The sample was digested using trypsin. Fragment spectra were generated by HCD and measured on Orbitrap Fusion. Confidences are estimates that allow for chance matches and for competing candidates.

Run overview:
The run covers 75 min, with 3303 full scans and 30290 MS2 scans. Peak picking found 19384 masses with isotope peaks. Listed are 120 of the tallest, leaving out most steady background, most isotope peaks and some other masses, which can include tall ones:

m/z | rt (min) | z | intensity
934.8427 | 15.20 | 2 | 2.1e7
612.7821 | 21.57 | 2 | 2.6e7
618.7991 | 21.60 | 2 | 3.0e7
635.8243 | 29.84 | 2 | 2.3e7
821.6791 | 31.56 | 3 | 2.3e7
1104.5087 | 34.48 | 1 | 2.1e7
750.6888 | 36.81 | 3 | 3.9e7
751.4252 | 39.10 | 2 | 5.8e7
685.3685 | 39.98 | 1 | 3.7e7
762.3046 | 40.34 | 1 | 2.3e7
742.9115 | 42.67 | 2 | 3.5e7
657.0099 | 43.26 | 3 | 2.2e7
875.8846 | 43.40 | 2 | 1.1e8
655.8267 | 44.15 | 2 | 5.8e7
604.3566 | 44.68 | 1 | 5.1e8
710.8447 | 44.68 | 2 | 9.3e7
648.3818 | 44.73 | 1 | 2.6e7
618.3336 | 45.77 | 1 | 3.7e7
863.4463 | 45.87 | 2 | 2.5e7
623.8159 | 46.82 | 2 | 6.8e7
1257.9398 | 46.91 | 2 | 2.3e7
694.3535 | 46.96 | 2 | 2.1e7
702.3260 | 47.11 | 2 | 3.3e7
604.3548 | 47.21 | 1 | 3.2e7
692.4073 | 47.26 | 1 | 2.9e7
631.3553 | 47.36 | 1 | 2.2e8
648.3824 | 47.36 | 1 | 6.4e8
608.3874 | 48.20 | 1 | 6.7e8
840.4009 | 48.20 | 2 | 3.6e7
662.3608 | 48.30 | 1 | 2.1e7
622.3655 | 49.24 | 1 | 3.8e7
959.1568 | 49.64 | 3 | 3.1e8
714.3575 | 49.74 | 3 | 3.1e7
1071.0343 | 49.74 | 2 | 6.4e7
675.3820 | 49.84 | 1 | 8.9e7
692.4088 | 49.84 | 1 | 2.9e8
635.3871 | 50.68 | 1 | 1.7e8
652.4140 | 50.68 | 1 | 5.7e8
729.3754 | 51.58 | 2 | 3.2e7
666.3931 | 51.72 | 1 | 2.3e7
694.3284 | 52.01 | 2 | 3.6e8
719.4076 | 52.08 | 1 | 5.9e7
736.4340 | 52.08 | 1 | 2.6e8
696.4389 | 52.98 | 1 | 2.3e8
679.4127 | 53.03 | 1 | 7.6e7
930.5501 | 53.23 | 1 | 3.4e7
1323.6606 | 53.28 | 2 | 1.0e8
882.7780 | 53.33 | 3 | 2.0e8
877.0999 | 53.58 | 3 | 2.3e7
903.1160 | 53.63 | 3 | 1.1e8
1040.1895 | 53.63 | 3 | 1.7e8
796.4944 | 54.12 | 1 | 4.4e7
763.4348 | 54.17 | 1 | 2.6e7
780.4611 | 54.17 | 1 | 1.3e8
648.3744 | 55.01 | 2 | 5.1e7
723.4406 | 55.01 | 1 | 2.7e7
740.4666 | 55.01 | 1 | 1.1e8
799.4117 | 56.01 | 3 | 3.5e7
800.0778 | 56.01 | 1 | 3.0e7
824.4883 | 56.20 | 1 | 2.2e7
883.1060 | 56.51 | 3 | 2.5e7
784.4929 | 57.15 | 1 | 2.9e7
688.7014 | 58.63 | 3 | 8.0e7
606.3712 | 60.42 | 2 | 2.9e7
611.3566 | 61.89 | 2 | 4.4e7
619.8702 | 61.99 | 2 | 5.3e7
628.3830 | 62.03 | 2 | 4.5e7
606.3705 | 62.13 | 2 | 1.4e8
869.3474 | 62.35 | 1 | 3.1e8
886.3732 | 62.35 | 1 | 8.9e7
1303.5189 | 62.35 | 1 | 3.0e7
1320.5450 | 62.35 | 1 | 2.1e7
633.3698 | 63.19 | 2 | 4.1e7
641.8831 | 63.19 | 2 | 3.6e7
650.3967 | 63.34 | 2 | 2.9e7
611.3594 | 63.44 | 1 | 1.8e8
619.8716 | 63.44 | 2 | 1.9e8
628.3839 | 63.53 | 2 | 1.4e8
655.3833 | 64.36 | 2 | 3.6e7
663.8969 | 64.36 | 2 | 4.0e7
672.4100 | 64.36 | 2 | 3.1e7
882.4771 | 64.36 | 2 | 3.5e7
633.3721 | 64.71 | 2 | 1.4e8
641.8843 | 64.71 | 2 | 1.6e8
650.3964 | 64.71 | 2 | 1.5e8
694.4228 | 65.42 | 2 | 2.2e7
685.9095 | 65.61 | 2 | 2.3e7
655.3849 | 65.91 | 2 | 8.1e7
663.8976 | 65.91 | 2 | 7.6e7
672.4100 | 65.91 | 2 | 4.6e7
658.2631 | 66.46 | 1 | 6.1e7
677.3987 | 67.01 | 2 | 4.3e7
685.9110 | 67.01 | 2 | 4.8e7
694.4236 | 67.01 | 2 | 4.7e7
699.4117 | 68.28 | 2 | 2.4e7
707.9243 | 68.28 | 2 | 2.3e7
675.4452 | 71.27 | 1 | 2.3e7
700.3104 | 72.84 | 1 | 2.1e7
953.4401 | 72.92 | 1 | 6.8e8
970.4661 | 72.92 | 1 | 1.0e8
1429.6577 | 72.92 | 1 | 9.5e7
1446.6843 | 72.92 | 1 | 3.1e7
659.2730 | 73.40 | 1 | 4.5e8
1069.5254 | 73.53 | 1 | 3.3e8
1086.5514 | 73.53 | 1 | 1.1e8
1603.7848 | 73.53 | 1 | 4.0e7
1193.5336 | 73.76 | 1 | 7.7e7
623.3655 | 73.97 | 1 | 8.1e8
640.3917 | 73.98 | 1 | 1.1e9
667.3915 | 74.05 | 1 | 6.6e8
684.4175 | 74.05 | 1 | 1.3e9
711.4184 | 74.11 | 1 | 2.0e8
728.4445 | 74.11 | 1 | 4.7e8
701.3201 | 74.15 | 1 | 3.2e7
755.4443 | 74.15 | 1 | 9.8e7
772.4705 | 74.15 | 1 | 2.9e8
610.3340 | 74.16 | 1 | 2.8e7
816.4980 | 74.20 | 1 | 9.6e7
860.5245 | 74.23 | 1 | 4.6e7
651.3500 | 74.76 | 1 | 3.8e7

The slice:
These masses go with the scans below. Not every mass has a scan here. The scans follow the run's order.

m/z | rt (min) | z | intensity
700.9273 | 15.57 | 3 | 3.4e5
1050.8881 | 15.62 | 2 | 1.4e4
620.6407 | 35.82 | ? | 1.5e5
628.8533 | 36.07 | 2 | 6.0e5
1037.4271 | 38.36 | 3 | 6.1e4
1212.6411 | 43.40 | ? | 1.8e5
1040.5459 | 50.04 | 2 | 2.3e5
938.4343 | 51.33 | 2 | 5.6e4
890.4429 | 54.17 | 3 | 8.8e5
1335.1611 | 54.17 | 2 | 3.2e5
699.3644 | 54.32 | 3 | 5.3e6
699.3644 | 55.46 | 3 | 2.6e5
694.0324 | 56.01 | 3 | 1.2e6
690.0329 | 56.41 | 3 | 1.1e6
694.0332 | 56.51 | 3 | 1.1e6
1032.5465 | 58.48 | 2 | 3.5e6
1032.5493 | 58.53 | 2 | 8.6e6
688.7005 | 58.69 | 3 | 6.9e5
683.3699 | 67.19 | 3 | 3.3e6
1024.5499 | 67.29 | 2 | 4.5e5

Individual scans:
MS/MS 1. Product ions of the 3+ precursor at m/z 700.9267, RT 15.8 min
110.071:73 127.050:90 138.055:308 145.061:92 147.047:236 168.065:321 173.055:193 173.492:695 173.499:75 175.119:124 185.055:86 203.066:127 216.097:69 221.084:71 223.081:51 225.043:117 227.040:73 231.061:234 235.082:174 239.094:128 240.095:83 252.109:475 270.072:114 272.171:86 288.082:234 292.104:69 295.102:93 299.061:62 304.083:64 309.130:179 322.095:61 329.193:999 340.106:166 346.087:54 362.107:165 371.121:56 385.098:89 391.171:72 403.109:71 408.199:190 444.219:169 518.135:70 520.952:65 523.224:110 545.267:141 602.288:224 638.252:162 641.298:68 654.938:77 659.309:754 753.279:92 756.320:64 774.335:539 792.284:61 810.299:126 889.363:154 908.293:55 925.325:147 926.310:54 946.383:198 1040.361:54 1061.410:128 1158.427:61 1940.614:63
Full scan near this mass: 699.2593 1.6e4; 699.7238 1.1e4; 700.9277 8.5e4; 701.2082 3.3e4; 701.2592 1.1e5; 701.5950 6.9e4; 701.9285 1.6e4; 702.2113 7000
Candidates, best first:
1. NHGVDDDGDDDGDDGGTDGPR, 0.99
Fragment ions: imm. H at 110.071, int. DG-28 at 145.061, int. DG at 173.055, y1 at 175.119, int. DD-28 at 203.066, int. GGT at 216.097, int. DD at 231.061, b2-17 at 235.082, b2 at 252.109, y2 at 272.171, int. DDG at 288.082, b3-17 at 292.104, b3 at 309.130, y3 at 329.193, int. DDD at 346.087, b4-17 at 391.171, int. DDDG at 403.109, b4 at 408.199, y4 at 444.219, b5 at 523.224, y5 at 545.267, y6 at 602.288, b6 at 638.252, y7-18 at 641.298, y7 at 659.309, b7 at 753.279, y8-18 at 756.320, y8 at 774.335, b8-18 at 792.284, b8 at 810.299, y9 at 889.363, b9-17 at 908.293, b9 at 925.325, y10 at 946.383, b10 at 1040.361, y11 at 1061.410, y12-18 at 1158.427

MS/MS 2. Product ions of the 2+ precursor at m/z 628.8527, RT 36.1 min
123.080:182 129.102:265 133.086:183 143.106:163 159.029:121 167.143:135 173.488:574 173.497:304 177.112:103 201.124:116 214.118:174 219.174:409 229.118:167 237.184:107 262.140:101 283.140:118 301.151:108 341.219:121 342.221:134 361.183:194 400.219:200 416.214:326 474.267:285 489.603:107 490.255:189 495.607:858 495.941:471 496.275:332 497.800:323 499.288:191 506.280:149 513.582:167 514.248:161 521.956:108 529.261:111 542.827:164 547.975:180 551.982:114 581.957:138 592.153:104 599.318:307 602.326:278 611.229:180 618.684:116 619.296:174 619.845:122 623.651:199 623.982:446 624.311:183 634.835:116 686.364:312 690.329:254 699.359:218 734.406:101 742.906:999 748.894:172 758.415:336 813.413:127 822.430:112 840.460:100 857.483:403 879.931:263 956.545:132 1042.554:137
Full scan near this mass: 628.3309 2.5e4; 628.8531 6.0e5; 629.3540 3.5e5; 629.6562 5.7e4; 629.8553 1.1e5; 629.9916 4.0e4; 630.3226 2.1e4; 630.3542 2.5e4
Candidates, best first:
1. GDKVVGVQLADR, 0.99
Fragment ions: b3-18 at 283.140, b3 at 301.151, y3 at 361.183, b4 at 400.219, y4 at 474.267, b5 at 499.288, y10^2 at 542.827, y5 at 602.326, parent-18^2 at 619.845, y7 at 758.415, y8-17 at 840.460, y8 at 857.483, y9 at 956.545

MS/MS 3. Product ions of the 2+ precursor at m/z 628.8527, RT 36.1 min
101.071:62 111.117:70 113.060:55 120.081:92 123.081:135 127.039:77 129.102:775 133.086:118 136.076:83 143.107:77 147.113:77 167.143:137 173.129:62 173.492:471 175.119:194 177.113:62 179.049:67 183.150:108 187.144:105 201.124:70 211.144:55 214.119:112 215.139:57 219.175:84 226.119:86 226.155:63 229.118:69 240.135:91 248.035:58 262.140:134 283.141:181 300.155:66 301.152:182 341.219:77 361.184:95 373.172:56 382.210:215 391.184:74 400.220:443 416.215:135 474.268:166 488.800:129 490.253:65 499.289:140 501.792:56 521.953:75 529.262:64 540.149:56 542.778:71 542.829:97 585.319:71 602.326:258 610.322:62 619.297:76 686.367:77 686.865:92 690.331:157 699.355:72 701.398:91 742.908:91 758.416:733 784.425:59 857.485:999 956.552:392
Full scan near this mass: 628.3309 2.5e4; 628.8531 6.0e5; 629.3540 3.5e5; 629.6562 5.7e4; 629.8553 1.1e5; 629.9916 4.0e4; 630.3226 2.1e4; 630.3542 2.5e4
The same precursor as scan 2 and at about the same time. Recurring here: scan 2's b5, y3, y4, y5, y7, y8, y9 and y10^2.
Candidates, best first:
1. GDKVVGVQLADR, 0.99
Fragment ions: imm. Q at 101.071, y1 at 175.119, b3-18 at 283.141, int. LAD at 300.155, b3 at 301.152, int. VQL at 341.219, y3 at 361.184, b4-18 at 382.210, b4 at 400.220, y4 at 474.268, b5 at 499.289, y10^2 at 542.829, y5 at 602.326, y6 at 701.398, y7 at 758.416, y8 at 857.485, y9 at 956.552

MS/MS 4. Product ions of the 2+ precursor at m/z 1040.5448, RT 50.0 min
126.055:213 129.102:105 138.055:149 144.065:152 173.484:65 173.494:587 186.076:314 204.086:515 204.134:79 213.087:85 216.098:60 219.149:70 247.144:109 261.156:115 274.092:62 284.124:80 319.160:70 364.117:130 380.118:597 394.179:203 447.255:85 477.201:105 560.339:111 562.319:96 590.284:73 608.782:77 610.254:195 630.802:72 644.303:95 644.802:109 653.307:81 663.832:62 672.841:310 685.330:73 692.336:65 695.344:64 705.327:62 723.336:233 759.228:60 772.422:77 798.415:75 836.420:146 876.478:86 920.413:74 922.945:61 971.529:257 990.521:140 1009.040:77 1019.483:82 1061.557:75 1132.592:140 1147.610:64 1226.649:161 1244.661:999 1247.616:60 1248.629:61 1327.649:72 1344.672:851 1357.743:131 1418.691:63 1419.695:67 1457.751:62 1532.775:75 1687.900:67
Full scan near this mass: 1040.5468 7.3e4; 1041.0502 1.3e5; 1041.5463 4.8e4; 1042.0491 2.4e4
Candidates, best first:
1. FVM[Oxidation]TDLLPGTW[Oxidation]QVLKDGK, 0.50
2. FVM[Oxidation]TDLLP[Oxidation]GTWQVLKDGK, 0.20
Same sequence; the site is what is uncertain.
Fragment ions (top candidate): y1-18 at 129.102, y2 at 204.134, a2 at 219.149, b2 at 247.144, y3 at 319.160, int. M[Oxidation]TD at 364.117, b3 at 394.179, y4 at 447.255, int. M[Oxidation]TDL at 477.201, y5 at 560.339, b5 at 610.254, int. PGTW[Oxidation]QV at 685.330, a6 at 695.344, b6-18 at 705.327, b6 at 723.336, b7-64 at 772.422, b7 at 836.420, y8-18 at 971.529, y10 at 1147.610, y11-18 at 1226.649, y11 at 1244.661, y12 at 1357.743

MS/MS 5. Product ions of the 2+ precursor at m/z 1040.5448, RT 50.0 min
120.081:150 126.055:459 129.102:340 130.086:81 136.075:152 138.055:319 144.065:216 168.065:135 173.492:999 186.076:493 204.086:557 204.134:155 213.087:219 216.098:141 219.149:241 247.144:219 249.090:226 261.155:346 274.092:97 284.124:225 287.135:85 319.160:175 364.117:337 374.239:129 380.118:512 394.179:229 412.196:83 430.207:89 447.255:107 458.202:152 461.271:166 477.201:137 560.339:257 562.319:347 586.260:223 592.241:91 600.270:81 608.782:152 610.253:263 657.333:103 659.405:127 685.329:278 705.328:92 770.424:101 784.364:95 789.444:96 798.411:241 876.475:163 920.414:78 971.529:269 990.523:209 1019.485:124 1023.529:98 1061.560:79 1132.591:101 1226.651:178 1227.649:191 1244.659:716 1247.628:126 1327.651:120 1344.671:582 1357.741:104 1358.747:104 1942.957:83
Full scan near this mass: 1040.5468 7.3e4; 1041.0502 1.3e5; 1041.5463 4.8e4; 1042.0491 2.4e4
Candidates, best first:
1. FVM[Oxidation]TDLLP[Oxidation]GTWQVLKDGK, 0.65
2. FVM[Oxidation]TDLLPGTW[Oxidation]QVLKDGK, 0.10
Same sequence; the site is what is uncertain.
Fragment ions (top candidate): imm. F at 120.081, y1-18 at 129.102, y1-17 at 130.086, y2 at 204.134, a2 at 219.149, b2 at 247.144, y3 at 319.160, int. M[Oxidation]TD at 364.117, b3 at 394.179, y4 at 447.255, int. P[Oxidation]GTW at 458.202, int. M[Oxidation]TDL at 477.201, y5 at 560.339, int. P[Oxidation]GTWQ at 586.260, b5-18 at 592.241, b5 at 610.253, y6 at 659.405, int. P[Oxidation]GTWQV at 685.329, b6-18 at 705.328, y11-18 at 1226.651, y11-18+i at 1227.649, y11 at 1244.659, y12 at 1357.741, y12+i at 1358.747

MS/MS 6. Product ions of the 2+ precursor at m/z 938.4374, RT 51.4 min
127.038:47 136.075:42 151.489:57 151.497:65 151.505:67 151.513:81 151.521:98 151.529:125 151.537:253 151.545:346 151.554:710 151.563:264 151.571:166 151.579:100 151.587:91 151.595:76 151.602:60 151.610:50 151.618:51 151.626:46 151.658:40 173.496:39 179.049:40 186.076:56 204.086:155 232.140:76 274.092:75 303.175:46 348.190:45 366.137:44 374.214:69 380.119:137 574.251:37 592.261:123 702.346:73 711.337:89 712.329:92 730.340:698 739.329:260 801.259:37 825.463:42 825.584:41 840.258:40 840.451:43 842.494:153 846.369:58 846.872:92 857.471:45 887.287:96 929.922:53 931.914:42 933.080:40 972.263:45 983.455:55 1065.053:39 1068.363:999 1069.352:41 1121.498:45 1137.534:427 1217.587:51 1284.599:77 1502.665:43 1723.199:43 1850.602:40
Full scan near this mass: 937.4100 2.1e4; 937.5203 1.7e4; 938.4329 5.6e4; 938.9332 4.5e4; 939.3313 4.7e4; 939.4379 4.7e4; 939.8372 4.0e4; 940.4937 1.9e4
Candidates, best first:
1. AIYDEFPEM[Oxidation]YNLAAGR, 0.85
Fragment ions: imm. Y at 136.075, y2 at 232.140, y3 at 303.175, b3 at 348.190, y4 at 374.214, b5-18 at 574.251, b5 at 592.261, a6 at 711.337, b6 at 739.329, y14^2 at 846.369, y14^2+i at 846.872, parent-17^2 at 929.922, y10 at 1137.534, y11 at 1284.599, b12 at 1502.665

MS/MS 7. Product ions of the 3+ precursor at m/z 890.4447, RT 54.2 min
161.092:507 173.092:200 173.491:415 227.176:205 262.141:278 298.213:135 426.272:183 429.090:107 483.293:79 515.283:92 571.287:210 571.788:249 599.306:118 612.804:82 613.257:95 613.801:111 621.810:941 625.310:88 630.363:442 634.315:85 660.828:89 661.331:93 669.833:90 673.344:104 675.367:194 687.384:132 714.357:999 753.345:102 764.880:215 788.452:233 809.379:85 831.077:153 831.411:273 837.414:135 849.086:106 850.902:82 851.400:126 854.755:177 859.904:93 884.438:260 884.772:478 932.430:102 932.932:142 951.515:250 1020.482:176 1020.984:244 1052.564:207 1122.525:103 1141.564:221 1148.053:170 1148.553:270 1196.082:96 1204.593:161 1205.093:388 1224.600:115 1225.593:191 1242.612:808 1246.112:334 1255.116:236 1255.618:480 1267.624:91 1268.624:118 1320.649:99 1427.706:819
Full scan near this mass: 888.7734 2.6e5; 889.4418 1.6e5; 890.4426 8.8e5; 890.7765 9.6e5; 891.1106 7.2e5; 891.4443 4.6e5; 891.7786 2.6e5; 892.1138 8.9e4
Candidates, best first:
1. ILAQGFGPDNQTPDYTYLKGDITAA, 0.99
Fragment ions: y2 at 161.092, int. TA at 173.092, b2 at 227.176, y3 at 262.141, b3 at 298.213, b4 at 426.272, b5 at 483.293, y11-18^2 at 599.306, b6 at 630.363, y7 at 675.367, b7 at 687.384, y13^2 at 714.357, int. PDYTYL at 753.345, y14^2 at 764.880, y8 at 788.452, parent-18^3 at 884.438, parent-17^3 at 884.772, y9 at 951.515, y19^2 at 1020.482, y19^2+i at 1020.984, y10 at 1052.564, y21^2 at 1122.525, b11 at 1141.564, b21^2 at 1148.053, b21^2+i at 1148.553, b22-17^2 at 1196.082, b22^2 at 1204.593, b22^2+i at 1205.093, b12-18 at 1224.600, b12-17 at 1225.593, b12 at 1242.612, b23-18^2 at 1246.112, b23^2 at 1255.116, b23^2+i at 1255.618, y13 at 1427.706

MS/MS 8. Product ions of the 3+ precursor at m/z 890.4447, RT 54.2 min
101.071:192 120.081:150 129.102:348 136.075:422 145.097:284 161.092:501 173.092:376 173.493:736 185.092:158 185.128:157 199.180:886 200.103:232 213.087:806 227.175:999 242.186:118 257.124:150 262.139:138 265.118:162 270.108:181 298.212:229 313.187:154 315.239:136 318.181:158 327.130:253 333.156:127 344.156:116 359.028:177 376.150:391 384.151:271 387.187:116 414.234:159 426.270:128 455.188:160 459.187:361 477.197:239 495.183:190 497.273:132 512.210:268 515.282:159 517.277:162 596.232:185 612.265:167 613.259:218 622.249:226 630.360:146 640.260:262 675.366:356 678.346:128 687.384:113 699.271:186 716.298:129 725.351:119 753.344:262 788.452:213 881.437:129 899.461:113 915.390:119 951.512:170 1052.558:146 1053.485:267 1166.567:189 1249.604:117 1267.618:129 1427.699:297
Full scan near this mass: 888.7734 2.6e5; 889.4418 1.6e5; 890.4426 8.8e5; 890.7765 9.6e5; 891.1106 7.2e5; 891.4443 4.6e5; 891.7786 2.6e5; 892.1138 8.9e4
Same precursor as scan 7 and at about the same time. Shared peaks include scan 7's b7, y2, y3, y7, y8, y9, y10 and y13.
Candidates, best first:
1. ILAQGFGPDNQTPDYTYLKGDITAA, 0.99
Fragment ions: imm. Q at 101.071, imm. F at 120.081, imm. Y at 136.075, y2 at 161.092, a2 at 199.180, b2 at 227.175, int. AQG at 257.124, y3 at 262.139, int. GPD at 270.108, b3 at 298.212, int. LAQ at 313.187, int. PDN at 327.130, int. QGF at 333.156, int. NQT at 344.156, int. PDY at 376.150, int. GPDN at 384.151, int. GDIT at 387.187, int. LKGD at 414.234, b4 at 426.270, int. PDNQ at 455.188, int. TPDY at 477.197, b6 at 630.360, int. PDYTY at 640.260, y7 at 675.366, b7 at 687.384, int. PDYTYL at 753.344, y8 at 788.452, b9 at 899.461, y9 at 951.512, y10 at 1052.558, y13 at 1427.699

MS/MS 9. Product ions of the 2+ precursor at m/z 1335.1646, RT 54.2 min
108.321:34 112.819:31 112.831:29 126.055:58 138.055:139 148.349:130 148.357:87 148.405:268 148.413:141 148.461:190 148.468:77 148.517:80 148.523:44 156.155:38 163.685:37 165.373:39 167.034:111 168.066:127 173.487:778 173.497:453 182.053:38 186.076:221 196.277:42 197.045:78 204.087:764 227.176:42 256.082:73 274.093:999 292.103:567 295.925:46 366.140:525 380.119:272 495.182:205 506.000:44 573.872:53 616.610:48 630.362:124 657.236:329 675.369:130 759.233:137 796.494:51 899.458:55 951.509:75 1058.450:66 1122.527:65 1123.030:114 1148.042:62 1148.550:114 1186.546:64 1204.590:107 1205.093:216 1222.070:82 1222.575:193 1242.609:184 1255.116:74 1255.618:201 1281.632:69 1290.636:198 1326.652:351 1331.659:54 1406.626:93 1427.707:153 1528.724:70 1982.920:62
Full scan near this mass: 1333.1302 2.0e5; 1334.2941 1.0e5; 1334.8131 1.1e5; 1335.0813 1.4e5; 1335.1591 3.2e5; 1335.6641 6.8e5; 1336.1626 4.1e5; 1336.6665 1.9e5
Same neutral mass as scan 7, at another charge and at about the same time. Recurring here: that scan's b12, b21^2, b22^2, b23^2, y7, y9, y13 and y21^2.
Candidates, best first:
1. ILAQGFGPDNQTPDYTYLKGDITAA, 0.99
Fragment ions: b2 at 227.176, b6 at 630.362, y7 at 675.369, b9 at 899.458, y9 at 951.509, y21^2 at 1122.527, y21^2+i at 1123.030, b21^2 at 1148.042, b21^2+i at 1148.550, y22^2 at 1186.546, b22^2 at 1204.590, b22^2+i at 1205.093, y23^2 at 1222.070, y23^2+i at 1222.575, b12 at 1242.609, b23^2 at 1255.116, b23^2+i at 1255.618, b24-18^2 at 1281.632, b24^2 at 1290.636, parent-17^2 at 1326.652, y13 at 1427.707, y14 at 1528.724, y18 at 1982.920

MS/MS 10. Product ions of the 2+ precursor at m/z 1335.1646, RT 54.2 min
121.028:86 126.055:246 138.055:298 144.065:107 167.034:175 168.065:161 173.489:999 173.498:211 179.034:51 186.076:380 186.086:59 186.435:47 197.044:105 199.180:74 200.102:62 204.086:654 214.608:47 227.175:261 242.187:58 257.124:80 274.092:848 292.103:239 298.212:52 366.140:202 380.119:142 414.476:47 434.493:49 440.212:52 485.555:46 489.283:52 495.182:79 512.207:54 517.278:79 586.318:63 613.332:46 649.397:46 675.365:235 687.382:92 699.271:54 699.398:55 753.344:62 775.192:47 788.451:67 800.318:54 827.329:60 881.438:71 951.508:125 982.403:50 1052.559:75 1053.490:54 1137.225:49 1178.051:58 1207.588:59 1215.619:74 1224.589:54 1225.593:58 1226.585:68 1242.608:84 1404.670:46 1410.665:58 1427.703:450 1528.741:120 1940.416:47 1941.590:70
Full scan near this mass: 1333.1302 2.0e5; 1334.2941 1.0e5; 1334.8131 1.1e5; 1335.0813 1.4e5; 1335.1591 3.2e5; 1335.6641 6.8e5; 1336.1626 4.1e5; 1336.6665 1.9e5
Same precursor as scan 9 and at about the same time. Recurring here: scan 9's b2, b12, y7, y9, y13 and y14.
Candidates, best first:
1. ILAQGFGPDNQTPDYTYLKGDITAA, 0.90
Fragment ions: a2 at 199.180, b2 at 227.175, int. AQG at 257.124, b3 at 298.212, b6-17 at 613.332, y7 at 675.365, b7 at 687.382, int. PDYTYL at 753.344, y8 at 788.451, y9 at 951.508, y10 at 1052.559, y22-17^2 at 1178.051, y11 at 1215.619, b12-18 at 1224.589, b12-17 at 1225.593, b12 at 1242.608, y13-17 at 1410.665, y13 at 1427.703, y14 at 1528.741

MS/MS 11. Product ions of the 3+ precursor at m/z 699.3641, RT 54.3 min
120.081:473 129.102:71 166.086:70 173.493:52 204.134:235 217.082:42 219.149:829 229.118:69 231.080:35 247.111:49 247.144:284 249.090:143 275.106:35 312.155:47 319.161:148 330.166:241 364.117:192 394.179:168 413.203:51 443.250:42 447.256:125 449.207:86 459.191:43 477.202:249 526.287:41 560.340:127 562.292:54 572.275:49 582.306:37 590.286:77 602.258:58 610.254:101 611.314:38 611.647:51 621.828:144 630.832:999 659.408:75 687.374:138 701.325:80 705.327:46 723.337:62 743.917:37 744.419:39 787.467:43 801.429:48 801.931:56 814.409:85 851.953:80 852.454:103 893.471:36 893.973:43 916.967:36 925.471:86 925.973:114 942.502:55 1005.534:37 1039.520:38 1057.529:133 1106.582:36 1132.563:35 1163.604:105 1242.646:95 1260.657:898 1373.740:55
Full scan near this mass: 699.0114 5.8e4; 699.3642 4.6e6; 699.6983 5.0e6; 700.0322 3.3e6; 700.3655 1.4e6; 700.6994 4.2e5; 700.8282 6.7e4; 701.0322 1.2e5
Candidates, best first:
1. FVM[Oxidation]TDLLPGTW[Dioxidation]QVLKDGK, 0.90
Fragment ions: imm. F at 120.081, y1-18 at 129.102, y2 at 204.134, int. TD at 217.082, a2 at 219.149, int. DL at 229.118, int. M[Oxidation]T-18 at 231.080, int. VM[Oxidation] at 247.111, b2 at 247.144, int. M[Oxidation]T at 249.090, int. TDL-18 at 312.155, y3 at 319.161, int. TDL at 330.166, int. M[Oxidation]TD at 364.117, b3 at 394.179, int. TDLL at 443.250, y4 at 447.256, int. M[Oxidation]TDL at 477.202, y5 at 560.340, y10^2 at 582.306, int. PGTW[Dioxidation]Q at 602.258, b5 at 610.254, y11-18^2 at 621.828, y11^2 at 630.832, y6 at 659.408, y12^2 at 687.374, int. PGTW[Dioxidation]QV at 701.325, b6-18 at 705.327, b6 at 723.337, y13^2 at 743.917, y13^2+i at 744.419, y7 at 787.467, y14^2 at 801.429, y14^2+i at 801.931, y15^2 at 851.953, y15^2+i at 852.454, y16-64^2 at 893.471, y16-64^2+i at 893.973, y16^2 at 925.471, y16^2+i at 925.973, y8 at 1005.534, y9 at 1106.582, y10 at 1163.604, y11-18 at 1242.646, y11 at 1260.657, y12 at 1373.740

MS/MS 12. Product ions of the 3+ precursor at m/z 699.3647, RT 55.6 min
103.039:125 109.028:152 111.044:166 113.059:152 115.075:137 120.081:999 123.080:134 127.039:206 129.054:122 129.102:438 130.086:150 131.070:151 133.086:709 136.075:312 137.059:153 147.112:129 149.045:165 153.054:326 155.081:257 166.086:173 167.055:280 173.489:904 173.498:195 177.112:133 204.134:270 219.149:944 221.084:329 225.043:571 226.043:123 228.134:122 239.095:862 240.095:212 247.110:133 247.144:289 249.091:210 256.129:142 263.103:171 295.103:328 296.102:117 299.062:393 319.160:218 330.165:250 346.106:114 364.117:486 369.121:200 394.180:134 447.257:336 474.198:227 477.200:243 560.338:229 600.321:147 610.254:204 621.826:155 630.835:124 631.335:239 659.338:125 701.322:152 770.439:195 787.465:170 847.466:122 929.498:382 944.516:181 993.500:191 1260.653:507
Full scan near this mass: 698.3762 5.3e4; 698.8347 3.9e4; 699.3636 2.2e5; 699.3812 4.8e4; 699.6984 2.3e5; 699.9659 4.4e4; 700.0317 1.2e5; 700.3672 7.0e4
The same precursor as scan 11. The peaks in common include scan 11's b5, y2, y3, y4, y5, y7, y11 and y11^2.
Candidates, best first:
1. FVM[Oxidation]TDLLPGTW[Dioxidation]QVLKDGK, 0.85
Fragment ions: imm. F at 120.081, y1-18 at 129.102, y1-17 at 130.086, y1 at 147.112, y2 at 204.134, a2 at 219.149, b2 at 247.144, int. PGT at 256.129, y3 at 319.160, int. TDL at 330.165, int. M[Oxidation]TD-18 at 346.106, int. M[Oxidation]TD at 364.117, b3 at 394.180, y4 at 447.257, int. PGTW[Dioxidation] at 474.198, int. M[Oxidation]TDL at 477.200, y5 at 560.338, b5 at 610.254, y11-18^2 at 621.826, y11^2 at 630.835, b6-64 at 659.338, int. PGTW[Dioxidation]QV at 701.322, y7-17 at 770.439, y7 at 787.465, y11 at 1260.653

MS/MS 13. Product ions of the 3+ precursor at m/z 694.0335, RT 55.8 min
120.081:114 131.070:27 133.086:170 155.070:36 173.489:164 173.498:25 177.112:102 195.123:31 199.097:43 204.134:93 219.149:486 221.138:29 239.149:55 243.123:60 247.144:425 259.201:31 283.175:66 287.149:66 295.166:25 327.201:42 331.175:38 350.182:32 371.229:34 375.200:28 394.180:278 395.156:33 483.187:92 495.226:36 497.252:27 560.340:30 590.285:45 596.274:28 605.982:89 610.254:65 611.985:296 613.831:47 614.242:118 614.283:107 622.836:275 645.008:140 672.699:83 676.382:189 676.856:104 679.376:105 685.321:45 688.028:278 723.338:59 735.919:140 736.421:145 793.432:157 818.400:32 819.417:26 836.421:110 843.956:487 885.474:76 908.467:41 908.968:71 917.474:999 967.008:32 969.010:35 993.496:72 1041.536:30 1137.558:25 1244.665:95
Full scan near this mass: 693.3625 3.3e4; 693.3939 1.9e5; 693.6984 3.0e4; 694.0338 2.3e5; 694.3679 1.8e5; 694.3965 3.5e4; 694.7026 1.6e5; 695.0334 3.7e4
Against scan 11, the neutral mass is about 15.99 Da lighter. Recurring here: that scan's b2, b3, b5, b6, y2 and y5. Shifted by that mass, divided by the ion's charge: that scan's y11 to 1244.665, y11^2 to 622.836, y12^2 to 679.376, y13^2 to 735.919, y14^2 to 793.432.
Candidates, best first:
1. FVM[Oxidation]TDLLP[Oxidation]GTWQVLKDGK, 0.60
2. FVM[Oxidation]TDLLPGTW[Oxidation]QVLKDGK, 0.05
Same sequence; the site is what is uncertain.
Fragment ions (top candidate): imm. F at 120.081, y2 at 204.134, a2 at 219.149, b2 at 247.144, b3 at 394.180, b4 at 495.226, y5 at 560.340, b5 at 610.254, y16^3 at 611.985, y11-18^2 at 613.831, y11^2 at 622.836, y17^3 at 645.008, parent-64^3 at 672.699, y12^2 at 679.376, parent-18^3 at 688.028, b6 at 723.338, y13^2 at 735.919, y13^2+i at 736.421, y14^2 at 793.432, b7 at 836.421, y15^2 at 843.956, y16-64^2 at 885.474, y16-18^2 at 908.467, y16-17^2 at 908.968, y16^2 at 917.474, y17^2 at 967.008, y11 at 1244.665

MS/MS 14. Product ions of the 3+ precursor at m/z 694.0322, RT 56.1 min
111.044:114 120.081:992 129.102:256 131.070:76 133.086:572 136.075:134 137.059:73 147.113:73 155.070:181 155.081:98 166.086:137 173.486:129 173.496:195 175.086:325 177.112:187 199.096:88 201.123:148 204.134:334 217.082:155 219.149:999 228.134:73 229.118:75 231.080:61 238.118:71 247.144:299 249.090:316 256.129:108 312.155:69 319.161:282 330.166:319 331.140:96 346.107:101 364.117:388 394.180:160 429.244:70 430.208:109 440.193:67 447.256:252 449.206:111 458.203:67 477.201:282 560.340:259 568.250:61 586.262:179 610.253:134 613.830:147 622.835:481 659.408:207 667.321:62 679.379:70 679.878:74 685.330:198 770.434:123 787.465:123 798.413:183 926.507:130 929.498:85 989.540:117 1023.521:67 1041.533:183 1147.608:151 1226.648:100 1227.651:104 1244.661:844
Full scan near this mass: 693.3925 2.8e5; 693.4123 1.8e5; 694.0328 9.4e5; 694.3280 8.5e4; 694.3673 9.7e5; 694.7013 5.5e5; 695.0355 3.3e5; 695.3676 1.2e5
Compared with scan 11, this peptide measures about 16.00 Da lighter. Recurring here: that scan's b3, b5, y2, y3, y4, y5, y6 and y7. Shifted by that mass, divided by the ion's charge: that scan's y8 to 989.540, y10 to 1147.608, y11 to 1244.661, y11^2 to 622.835, y12^2 to 679.379.
Candidates, best first:
1. FVM[Oxidation]TDLLPGTW[Oxidation]QVLKDGK, 0.90
Fragment ions: imm. F at 120.081, y1-18 at 129.102, y1 at 147.113, int. PG at 155.081, int. DL-28 at 201.123, y2 at 204.134, int. TD at 217.082, a2 at 219.149, int. QV at 228.134, int. DL at 229.118, int. M[Oxidation]T-18 at 231.080, int. PGT-18 at 238.118, b2 at 247.144, int. M[Oxidation]T at 249.090, int. PGT at 256.129, int. TDL-18 at 312.155, y3 at 319.161, int. TDL at 330.166, int. W[Oxidation]Q at 331.140, int. M[Oxidation]TD-18 at 346.107, int. M[Oxidation]TD at 364.117, b3 at 394.180, y4-18 at 429.244, int. W[Oxidation]QV at 430.208, y4 at 447.256, int. PGTW[Oxidation] at 458.203, int. M[Oxidation]TDL at 477.201, y5 at 560.340, int. PGTW[Oxidation]Q at 586.262, b5 at 610.253, y11-18^2 at 613.830, y11^2 at 622.835, y6 at 659.408, y12^2 at 679.379, y12^2+i at 679.878, int. PGTW[Oxidation]QV at 685.330, y7-17 at 770.434, y7 at 787.465, y8 at 989.540, y10 at 1147.608, y11-18 at 1226.648, y11-18+i at 1227.651, y11 at 1244.661

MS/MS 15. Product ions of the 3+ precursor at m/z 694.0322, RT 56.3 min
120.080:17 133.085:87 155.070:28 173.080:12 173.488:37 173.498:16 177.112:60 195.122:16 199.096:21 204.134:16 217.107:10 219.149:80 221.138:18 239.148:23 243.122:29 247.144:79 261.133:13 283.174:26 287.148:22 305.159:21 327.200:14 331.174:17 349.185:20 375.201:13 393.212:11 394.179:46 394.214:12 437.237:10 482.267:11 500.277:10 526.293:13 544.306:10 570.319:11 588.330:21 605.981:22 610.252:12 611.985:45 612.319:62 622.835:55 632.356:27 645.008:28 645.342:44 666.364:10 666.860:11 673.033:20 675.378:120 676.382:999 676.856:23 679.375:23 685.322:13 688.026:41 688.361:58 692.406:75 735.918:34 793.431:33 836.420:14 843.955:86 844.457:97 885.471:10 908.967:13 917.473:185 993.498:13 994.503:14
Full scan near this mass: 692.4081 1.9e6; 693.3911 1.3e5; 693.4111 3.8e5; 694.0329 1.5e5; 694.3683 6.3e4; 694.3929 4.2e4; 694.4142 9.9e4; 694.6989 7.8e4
Candidates, best first:
1. FVM[Oxidation]TDLLP[Oxidation]GTWQVLKDGK, 0.30
Fragment ions: imm. F at 120.080, y2 at 204.134, a2 at 219.149, b2 at 247.144, b3 at 394.179, b5 at 610.252, y16^3 at 611.985, y16^3+i at 612.319, y11^2 at 622.835, y17^3 at 645.008, y17^3+i at 645.342, y12^2 at 679.375, parent-18^3 at 688.026, parent-17^3 at 688.361, y13^2 at 735.918, y14^2 at 793.431, b7 at 836.420, y15^2 at 843.955, y15^2+i at 844.457, y16-64^2 at 885.471, y16-17^2 at 908.967, y16^2 at 917.473

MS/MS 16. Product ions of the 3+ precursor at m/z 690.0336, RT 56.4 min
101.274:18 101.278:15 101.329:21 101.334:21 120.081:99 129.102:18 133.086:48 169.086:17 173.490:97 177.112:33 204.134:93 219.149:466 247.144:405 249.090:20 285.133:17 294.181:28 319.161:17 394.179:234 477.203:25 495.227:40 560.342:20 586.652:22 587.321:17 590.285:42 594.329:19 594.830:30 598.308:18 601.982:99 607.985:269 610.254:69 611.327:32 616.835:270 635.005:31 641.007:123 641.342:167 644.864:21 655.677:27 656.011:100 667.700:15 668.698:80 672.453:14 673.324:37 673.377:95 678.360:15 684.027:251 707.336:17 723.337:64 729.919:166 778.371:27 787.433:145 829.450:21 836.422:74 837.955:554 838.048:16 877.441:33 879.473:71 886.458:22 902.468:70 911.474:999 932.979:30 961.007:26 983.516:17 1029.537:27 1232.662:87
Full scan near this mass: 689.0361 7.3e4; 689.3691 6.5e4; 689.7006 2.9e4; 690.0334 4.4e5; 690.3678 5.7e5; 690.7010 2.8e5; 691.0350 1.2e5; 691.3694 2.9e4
Relative to scan 14, the neutral mass is about 12.00 Da lighter. Recurring here: that scan's b2, b3, b5, y2, y3 and y5. Moved by the same mass, divided by the ion's charge: that scan's y11 to 1232.662, y11^2 to 616.835, y12^2 to 673.377.
Candidates, best first:
1. FVM[Oxidation]TDLLPGTW[Trp->Kynurenin]QVLKDGK, 0.80
Fragment ions: imm. F at 120.081, y1-18 at 129.102, y2 at 204.134, a2 at 219.149, b2 at 247.144, int. M[Oxidation]T at 249.090, y3 at 319.161, b3 at 394.179, int. M[Oxidation]TDL at 477.203, b4 at 495.227, y5 at 560.342, y16^3 at 607.985, b5 at 610.254, y11^2 at 616.835, y17^3 at 641.007, y17^3+i at 641.342, parent-64^3 at 668.698, y12^2 at 673.377, parent-18^3 at 684.027, b6 at 723.337, y13^2 at 729.919, y14^2 at 787.433, y15-17^2 at 829.450, b7 at 836.422, y15^2 at 837.955, y16-64^2 at 879.473, y16-18^2 at 902.468, y16^2 at 911.474, b16^2 at 932.979, y17^2 at 961.007, y11 at 1232.662

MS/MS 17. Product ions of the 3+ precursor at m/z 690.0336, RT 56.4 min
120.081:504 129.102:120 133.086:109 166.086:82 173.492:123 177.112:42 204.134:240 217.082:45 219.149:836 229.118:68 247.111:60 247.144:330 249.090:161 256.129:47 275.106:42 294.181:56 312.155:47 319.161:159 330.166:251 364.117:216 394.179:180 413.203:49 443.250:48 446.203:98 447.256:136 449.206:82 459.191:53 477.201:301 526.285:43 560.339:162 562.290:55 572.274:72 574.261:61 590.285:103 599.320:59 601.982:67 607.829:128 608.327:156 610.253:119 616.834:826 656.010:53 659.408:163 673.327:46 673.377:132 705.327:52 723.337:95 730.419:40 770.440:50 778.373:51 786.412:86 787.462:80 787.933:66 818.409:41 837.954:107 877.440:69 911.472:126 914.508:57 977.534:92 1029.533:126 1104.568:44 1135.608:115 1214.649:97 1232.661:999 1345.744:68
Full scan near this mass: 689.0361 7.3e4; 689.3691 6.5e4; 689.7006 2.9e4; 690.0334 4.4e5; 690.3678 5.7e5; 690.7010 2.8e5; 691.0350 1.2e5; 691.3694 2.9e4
Compared with scan 14, this peptide measures about 12.00 Da lighter. Shared peaks include scan 14's b3, b5, y2, y3, y4, y5, y6 and y7. Shifted by that mass, divided by the ion's charge: that scan's y8 to 977.534, y10 to 1135.608, y11 to 1232.661, y11^2 to 616.834, y12^2 to 673.377.
Candidates, best first:
1. FVM[Oxidation]TDLLPGTW[Trp->Kynurenin]QVLKDGK, 0.90
Fragment ions: imm. F at 120.081, y1-18 at 129.102, y2 at 204.134, int. TD at 217.082, a2 at 219.149, int. DL at 229.118, int. VM[Oxidation] at 247.111, b2 at 247.144, int. M[Oxidation]T at 249.090, int. PGT at 256.129, int. TDL-18 at 312.155, y3 at 319.161, int. TDL at 330.166, int. M[Oxidation]TD at 364.117, b3 at 394.179, int. TDLL at 443.250, int. PGTW[Trp->Kynurenin] at 446.203, y4 at 447.256, int. M[Oxidation]TDL at 477.201, y5 at 560.339, int. PGTW[Trp->Kynurenin]Q at 574.261, y11-18^2 at 607.829, y11-17^2 at 608.327, b5 at 610.253, y11^2 at 616.834, y6 at 659.408, int. PGTW[Trp->Kynurenin]QV at 673.327, y12^2 at 673.377, b6-18 at 705.327, b6 at 723.337, y7-17 at 770.440, y7 at 787.462, b7-18 at 818.409, y15^2 at 837.954, y16^2 at 911.472, y8 at 977.534, y10 at 1135.608, y11-18 at 1214.649, y11 at 1232.661, y12 at 1345.744

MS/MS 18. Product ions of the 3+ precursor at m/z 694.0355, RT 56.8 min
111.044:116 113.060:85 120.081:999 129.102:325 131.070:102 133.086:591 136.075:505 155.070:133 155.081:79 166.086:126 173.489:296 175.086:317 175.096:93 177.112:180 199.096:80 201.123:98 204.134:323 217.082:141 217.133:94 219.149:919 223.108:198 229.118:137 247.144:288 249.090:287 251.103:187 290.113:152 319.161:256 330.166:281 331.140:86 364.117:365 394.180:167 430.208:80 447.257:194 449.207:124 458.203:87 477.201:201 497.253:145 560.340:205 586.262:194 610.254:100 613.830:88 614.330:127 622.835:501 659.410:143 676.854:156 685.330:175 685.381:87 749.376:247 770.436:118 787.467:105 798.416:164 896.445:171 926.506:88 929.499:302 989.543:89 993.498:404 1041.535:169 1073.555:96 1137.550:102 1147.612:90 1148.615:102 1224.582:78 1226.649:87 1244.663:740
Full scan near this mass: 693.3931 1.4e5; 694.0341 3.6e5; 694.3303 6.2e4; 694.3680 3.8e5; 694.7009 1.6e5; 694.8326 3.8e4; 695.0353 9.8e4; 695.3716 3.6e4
The same precursor as scan 14. Shared peaks include that scan's y4, y5, y6, y7, y8, y10, y11 and y11^2.
Candidates, best first:
1. FVM[Oxidation]TDLLPGTW[Oxidation]QVLKDGK, 0.90
Fragment ions: imm. F at 120.081, y1-18 at 129.102, int. PG at 155.081, int. DL-28 at 201.123, y2 at 204.134, int. TD at 217.082, a2 at 219.149, int. DL at 229.118, b2 at 247.144, int. M[Oxidation]T at 249.090, y3 at 319.161, int. TDL at 330.166, int. W[Oxidation]Q at 331.140, int. M[Oxidation]TD at 364.117, b3 at 394.180, int. W[Oxidation]QV at 430.208, y4 at 447.257, int. PGTW[Oxidation] at 458.203, int. M[Oxidation]TDL at 477.201, y5 at 560.340, int. PGTW[Oxidation]Q at 586.262, b5 at 610.254, y11-18^2 at 613.830, y11-18^2+i at 614.330, y11^2 at 622.835, y6 at 659.410, int. PGTW[Oxidation]QV at 685.330, y7-17 at 770.436, y7 at 787.467, y8 at 989.543, y9-17 at 1073.555, y10 at 1147.612, y10+i at 1148.615, y11-18 at 1226.649, y11 at 1244.663

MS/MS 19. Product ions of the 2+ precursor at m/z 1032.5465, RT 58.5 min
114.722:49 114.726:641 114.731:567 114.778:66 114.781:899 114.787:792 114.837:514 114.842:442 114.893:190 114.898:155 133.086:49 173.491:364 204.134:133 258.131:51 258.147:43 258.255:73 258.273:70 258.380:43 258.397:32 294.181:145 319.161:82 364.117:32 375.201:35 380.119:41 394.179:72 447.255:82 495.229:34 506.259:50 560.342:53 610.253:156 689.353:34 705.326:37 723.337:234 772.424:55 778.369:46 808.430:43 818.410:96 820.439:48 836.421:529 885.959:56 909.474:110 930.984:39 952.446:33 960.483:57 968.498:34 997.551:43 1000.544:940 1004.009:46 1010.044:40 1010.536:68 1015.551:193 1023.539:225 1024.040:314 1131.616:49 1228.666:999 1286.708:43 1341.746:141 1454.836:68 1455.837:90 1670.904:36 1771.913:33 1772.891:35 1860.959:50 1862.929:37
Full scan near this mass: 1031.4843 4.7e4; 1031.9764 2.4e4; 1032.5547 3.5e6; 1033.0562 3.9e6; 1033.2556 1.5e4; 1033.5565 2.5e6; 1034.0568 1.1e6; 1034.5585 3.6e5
Relative to scan 14, the neutral mass is about 16.00 Da lighter. Shared peaks include that scan's b3, b5, y2, y3, y4 and y5. Shifted by that mass: scan 14's y10 to 1131.616, y11 to 1228.666.
Candidates, best first:
1. FVM[Oxidation]TDLLPGTWQVLKDGK, 0.99
Fragment ions: y2 at 204.134, y3 at 319.161, int. M[Oxidation]TD at 364.117, b3 at 394.179, y4 at 447.255, b4 at 495.229, y5 at 560.342, b5 at 610.253, b6-18 at 705.326, b6 at 723.337, b7-64 at 772.424, a7 at 808.430, b7-18 at 818.410, b7 at 836.421, y16^2 at 909.474, b16^2 at 930.984, parent-64^2 at 1000.544, parent-18^2 at 1023.539, parent-17^2 at 1024.040, y10 at 1131.616, y11 at 1228.666, y12 at 1341.746, y13 at 1454.836, y13+i at 1455.837, y15 at 1670.904, b16 at 1860.959
Probably mixed in: VPAAM[Oxidation]IVFDKVVASNPDFK [z=2] - y2 at 294.181, y4 at 506.259, y7 at 778.369, b9 at 960.483, b12 at 1286.708

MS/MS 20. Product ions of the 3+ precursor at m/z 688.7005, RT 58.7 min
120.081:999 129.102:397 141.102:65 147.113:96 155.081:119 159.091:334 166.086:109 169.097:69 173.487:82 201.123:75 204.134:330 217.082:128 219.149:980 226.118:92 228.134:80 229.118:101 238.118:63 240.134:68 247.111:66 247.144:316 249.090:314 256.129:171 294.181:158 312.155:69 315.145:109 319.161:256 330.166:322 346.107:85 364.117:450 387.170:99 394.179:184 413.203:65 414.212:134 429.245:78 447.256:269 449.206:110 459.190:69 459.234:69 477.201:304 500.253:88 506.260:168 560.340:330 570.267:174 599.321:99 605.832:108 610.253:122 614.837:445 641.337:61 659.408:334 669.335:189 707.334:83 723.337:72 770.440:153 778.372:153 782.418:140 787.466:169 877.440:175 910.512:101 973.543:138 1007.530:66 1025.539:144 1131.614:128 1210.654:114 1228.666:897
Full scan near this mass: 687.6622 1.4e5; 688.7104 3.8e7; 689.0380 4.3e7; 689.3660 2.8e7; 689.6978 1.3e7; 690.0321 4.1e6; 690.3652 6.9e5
Same neutral mass as scan 19, at another charge and at about the same time. The peaks in common include scan 19's b5, b6, y2, y3, y4, y5, y10 and y11.
Candidates, best first:
1. FVM[Oxidation]TDLLPGTWQVLKDGK, 0.99
Fragment ions: imm. F at 120.081, y1-18 at 129.102, y1 at 147.113, int. PG at 155.081, imm. W at 159.091, int. DL-28 at 201.123, y2 at 204.134, int. TD at 217.082, a2 at 219.149, int. QV at 228.134, int. DL at 229.118, int. PGT-18 at 238.118, int. VM[Oxidation] at 247.111, b2 at 247.144, int. M[Oxidation]T at 249.090, int. PGT at 256.129, int. TDL-18 at 312.155, int. WQ at 315.145, y3 at 319.161, int. TDL at 330.166, int. M[Oxidation]TD-18 at 346.107, int. M[Oxidation]TD at 364.117, b3 at 394.179, int. WQV at 414.212, y4-18 at 429.245, y4 at 447.256, int. M[Oxidation]TDL at 477.201, y5 at 560.340, int. PGTWQ at 570.267, y11-18^2 at 605.832, b5 at 610.253, y11^2 at 614.837, y6 at 659.408, int. PGTWQV at 669.335, b6 at 723.337, y7-17 at 770.440, y7 at 787.466, y8 at 973.543, y10 at 1131.614, y11-18 at 1210.654, y11 at 1228.666
Probably mixed in: VPAAM[Oxidation]IVFDKVVASNPDFK [z=3] - y2 at 294.181, y4 at 506.260, b6 at 599.321, y6 at 707.334, y7 at 778.372, y8 at 877.440

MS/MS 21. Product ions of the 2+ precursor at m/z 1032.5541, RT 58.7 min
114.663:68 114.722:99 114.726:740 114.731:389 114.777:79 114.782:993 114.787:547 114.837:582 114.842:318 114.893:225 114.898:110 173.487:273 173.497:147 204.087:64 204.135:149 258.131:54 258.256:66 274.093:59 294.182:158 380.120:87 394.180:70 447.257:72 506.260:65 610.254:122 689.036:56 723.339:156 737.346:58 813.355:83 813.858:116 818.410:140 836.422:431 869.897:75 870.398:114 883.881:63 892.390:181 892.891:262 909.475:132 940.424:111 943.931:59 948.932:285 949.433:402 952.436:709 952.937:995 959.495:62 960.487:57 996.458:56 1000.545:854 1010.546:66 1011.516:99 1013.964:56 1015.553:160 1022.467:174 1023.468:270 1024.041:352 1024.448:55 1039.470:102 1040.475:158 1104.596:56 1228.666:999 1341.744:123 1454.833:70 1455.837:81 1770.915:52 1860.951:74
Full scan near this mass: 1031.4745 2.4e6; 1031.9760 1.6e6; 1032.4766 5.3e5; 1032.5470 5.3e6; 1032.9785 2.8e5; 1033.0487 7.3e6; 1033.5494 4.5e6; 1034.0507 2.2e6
The same neutral mass as scan 20, in a different charge state and at about the same time. Recurring here: that scan's b3, b5, b6, y2, y4 and y11.
Candidates, best first:
1. FVM[Oxidation]TDLLPGTWQVLKDGK, 0.90
Fragment ions: y2 at 204.135, b3 at 394.180, y4 at 447.257, b5 at 610.254, b6 at 723.339, b7-18 at 818.410, b7 at 836.422, y16^2 at 909.475, b17^2 at 959.495, parent-64^2 at 1000.545, parent-17^2 at 1024.041, y11 at 1228.666, y12 at 1341.744, y13 at 1454.833, y13+i at 1455.837, b16 at 1860.951
Probably mixed in: VPAAM[Oxidation]IVFDKVVASNPDFK [z=2] - y2 at 294.182, y4 at 506.260, b9 at 960.487, y10 at 1104.596, b17 at 1770.915

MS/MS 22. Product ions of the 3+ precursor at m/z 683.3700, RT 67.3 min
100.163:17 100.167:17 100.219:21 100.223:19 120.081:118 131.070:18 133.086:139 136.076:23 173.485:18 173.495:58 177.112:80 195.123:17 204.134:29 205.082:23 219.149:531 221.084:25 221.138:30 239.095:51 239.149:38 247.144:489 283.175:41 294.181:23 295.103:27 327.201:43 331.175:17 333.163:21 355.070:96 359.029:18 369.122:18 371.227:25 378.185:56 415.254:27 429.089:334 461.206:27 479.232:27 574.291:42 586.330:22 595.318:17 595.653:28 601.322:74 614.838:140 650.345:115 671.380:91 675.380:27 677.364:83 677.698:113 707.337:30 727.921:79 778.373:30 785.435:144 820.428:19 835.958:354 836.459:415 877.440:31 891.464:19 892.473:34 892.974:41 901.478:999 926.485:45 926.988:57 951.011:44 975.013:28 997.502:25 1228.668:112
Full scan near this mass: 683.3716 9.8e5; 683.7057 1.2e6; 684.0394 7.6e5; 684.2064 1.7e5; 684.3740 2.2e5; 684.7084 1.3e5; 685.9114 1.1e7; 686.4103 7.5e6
Relative to scan 19, this peptide measures about 15.99 Da lighter. Recurring here: that scan's y2 and y11. Shifted by that mass, divided by the ion's charge: that scan's b3 to 378.185, b4 to 479.232, b6 to 707.337, b7 to 820.428, y16^2 to 901.478.
Candidates, best first:
1. FVMTDLLPGTWQVLKDGK, 0.90
Fragment ions: imm. F at 120.081, y2 at 204.134, a2 at 219.149, b2 at 247.144, b3 at 378.185, int. MTDL at 461.206, b4 at 479.232, y16^3 at 601.322, y11^2 at 614.838, y12^2 at 671.380, parent-18^3 at 677.364, parent-17^3 at 677.698, b6 at 707.337, y13^2 at 727.921, y14^2 at 785.435, b7 at 820.428, y15^2 at 835.958, y15^2+i at 836.459, y16-18^2 at 892.473, y16-17^2 at 892.974, y16^2 at 901.478, y17^2 at 951.011, y11 at 1228.668

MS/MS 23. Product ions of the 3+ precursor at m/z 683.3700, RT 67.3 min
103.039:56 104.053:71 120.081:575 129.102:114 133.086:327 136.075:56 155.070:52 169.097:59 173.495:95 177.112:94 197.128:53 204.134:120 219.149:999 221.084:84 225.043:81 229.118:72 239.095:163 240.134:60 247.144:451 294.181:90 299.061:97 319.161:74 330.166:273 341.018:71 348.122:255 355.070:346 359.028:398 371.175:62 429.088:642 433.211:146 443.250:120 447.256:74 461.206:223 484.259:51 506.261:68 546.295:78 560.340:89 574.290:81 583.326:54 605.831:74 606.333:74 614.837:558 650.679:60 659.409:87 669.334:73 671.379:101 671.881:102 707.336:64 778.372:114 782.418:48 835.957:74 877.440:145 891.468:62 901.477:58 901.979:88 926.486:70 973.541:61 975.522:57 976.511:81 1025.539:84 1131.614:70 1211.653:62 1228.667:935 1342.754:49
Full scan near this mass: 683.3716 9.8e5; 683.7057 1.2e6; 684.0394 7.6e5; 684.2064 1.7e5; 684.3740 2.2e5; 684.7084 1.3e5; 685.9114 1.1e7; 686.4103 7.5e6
Same precursor as scan 22 and at about the same time. The peaks in common include scan 22's b2, b6, y2, y11, y11^2, y12^2, y15^2 and y16^2.
Candidates, best first:
1. FVMTDLLPGTWQVLKDGK, 0.99
Fragment ions: imm. M at 104.053, imm. F at 120.081, y1-18 at 129.102, y2 at 204.134, a2 at 219.149, int. DL at 229.118, b2 at 247.144, y3 at 319.161, int. TDL at 330.166, int. MTD at 348.122, int. TDLL at 443.250, y4 at 447.256, int. MTDL at 461.206, y5 at 560.340, y11-18^2 at 605.831, y11-18^2+i at 606.333, y11^2 at 614.837, y6 at 659.409, int. PGTWQV at 669.334, y12^2 at 671.379, y12^2+i at 671.881, b6 at 707.336, y15^2 at 835.957, y16^2 at 901.477, y16^2+i at 901.979, y8 at 973.541, y10 at 1131.614, y11 at 1228.667

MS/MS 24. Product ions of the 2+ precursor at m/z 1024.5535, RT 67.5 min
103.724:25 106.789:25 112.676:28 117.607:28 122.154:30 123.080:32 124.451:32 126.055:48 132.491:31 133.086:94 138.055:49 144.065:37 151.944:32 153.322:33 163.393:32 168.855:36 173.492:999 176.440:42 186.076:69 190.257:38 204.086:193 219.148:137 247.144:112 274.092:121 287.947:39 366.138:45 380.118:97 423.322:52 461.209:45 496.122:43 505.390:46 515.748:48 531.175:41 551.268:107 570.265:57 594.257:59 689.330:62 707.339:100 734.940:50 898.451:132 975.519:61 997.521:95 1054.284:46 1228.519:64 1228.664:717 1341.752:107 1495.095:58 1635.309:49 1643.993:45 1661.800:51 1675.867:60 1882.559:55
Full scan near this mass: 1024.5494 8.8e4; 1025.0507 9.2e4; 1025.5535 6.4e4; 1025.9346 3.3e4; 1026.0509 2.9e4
Same neutral mass as scan 22, in a different charge state and at about the same time. The peaks in common include that scan's b2, b6 and y11.
Candidates, best first:
1. FVMTDLLPGTWQVLKDGK, 0.60
Fragment ions: a2 at 219.148, b2 at 247.144, int. PGTWQ at 570.265, b5 at 594.257, b6-18 at 689.330, b6 at 707.339, y11 at 1228.664, y12 at 1341.752

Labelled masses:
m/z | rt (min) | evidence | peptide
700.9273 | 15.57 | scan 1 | NHGVDDDGDDDGDDGGTDGPR
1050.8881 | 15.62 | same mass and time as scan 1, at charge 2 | NHGVDDDGDDDGDDGGTDGPR
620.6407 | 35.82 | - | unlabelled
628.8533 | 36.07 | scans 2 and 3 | GDKVVGVQLADR
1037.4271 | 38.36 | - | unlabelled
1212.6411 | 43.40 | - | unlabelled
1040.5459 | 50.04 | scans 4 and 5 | FVM[Oxidation]TDLLP[Oxidation]GTWQVLKDGK (uncertain)
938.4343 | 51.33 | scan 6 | AIYDEFPEM[Oxidation]YNLAAGR
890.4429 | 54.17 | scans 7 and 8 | ILAQGFGPDNQTPDYTYLKGDITAA
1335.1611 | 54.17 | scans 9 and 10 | ILAQGFGPDNQTPDYTYLKGDITAA
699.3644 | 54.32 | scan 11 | FVM[Oxidation]TDLLPGTW[Dioxidation]QVLKDGK
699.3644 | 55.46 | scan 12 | FVM[Oxidation]TDLLPGTW[Dioxidation]QVLKDGK
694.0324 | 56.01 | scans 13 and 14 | FVM[Oxidation]TDLLPGTW[Oxidation]QVLKDGK
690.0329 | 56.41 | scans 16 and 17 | FVM[Oxidation]TDLLPGTW[Trp->Kynurenin]QVLKDGK
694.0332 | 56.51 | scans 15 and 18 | FVM[Oxidation]TDLLPGTW[Oxidation]QVLKDGK
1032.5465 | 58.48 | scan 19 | FVM[Oxidation]TDLLPGTWQVLKDGK
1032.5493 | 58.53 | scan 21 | FVM[Oxidation]TDLLPGTWQVLKDGK
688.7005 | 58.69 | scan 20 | FVM[Oxidation]TDLLPGTWQVLKDGK
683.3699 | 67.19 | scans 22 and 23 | FVMTDLLPGTWQVLKDGK
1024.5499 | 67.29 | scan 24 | FVMTDLLPGTWQVLKDGK (uncertain)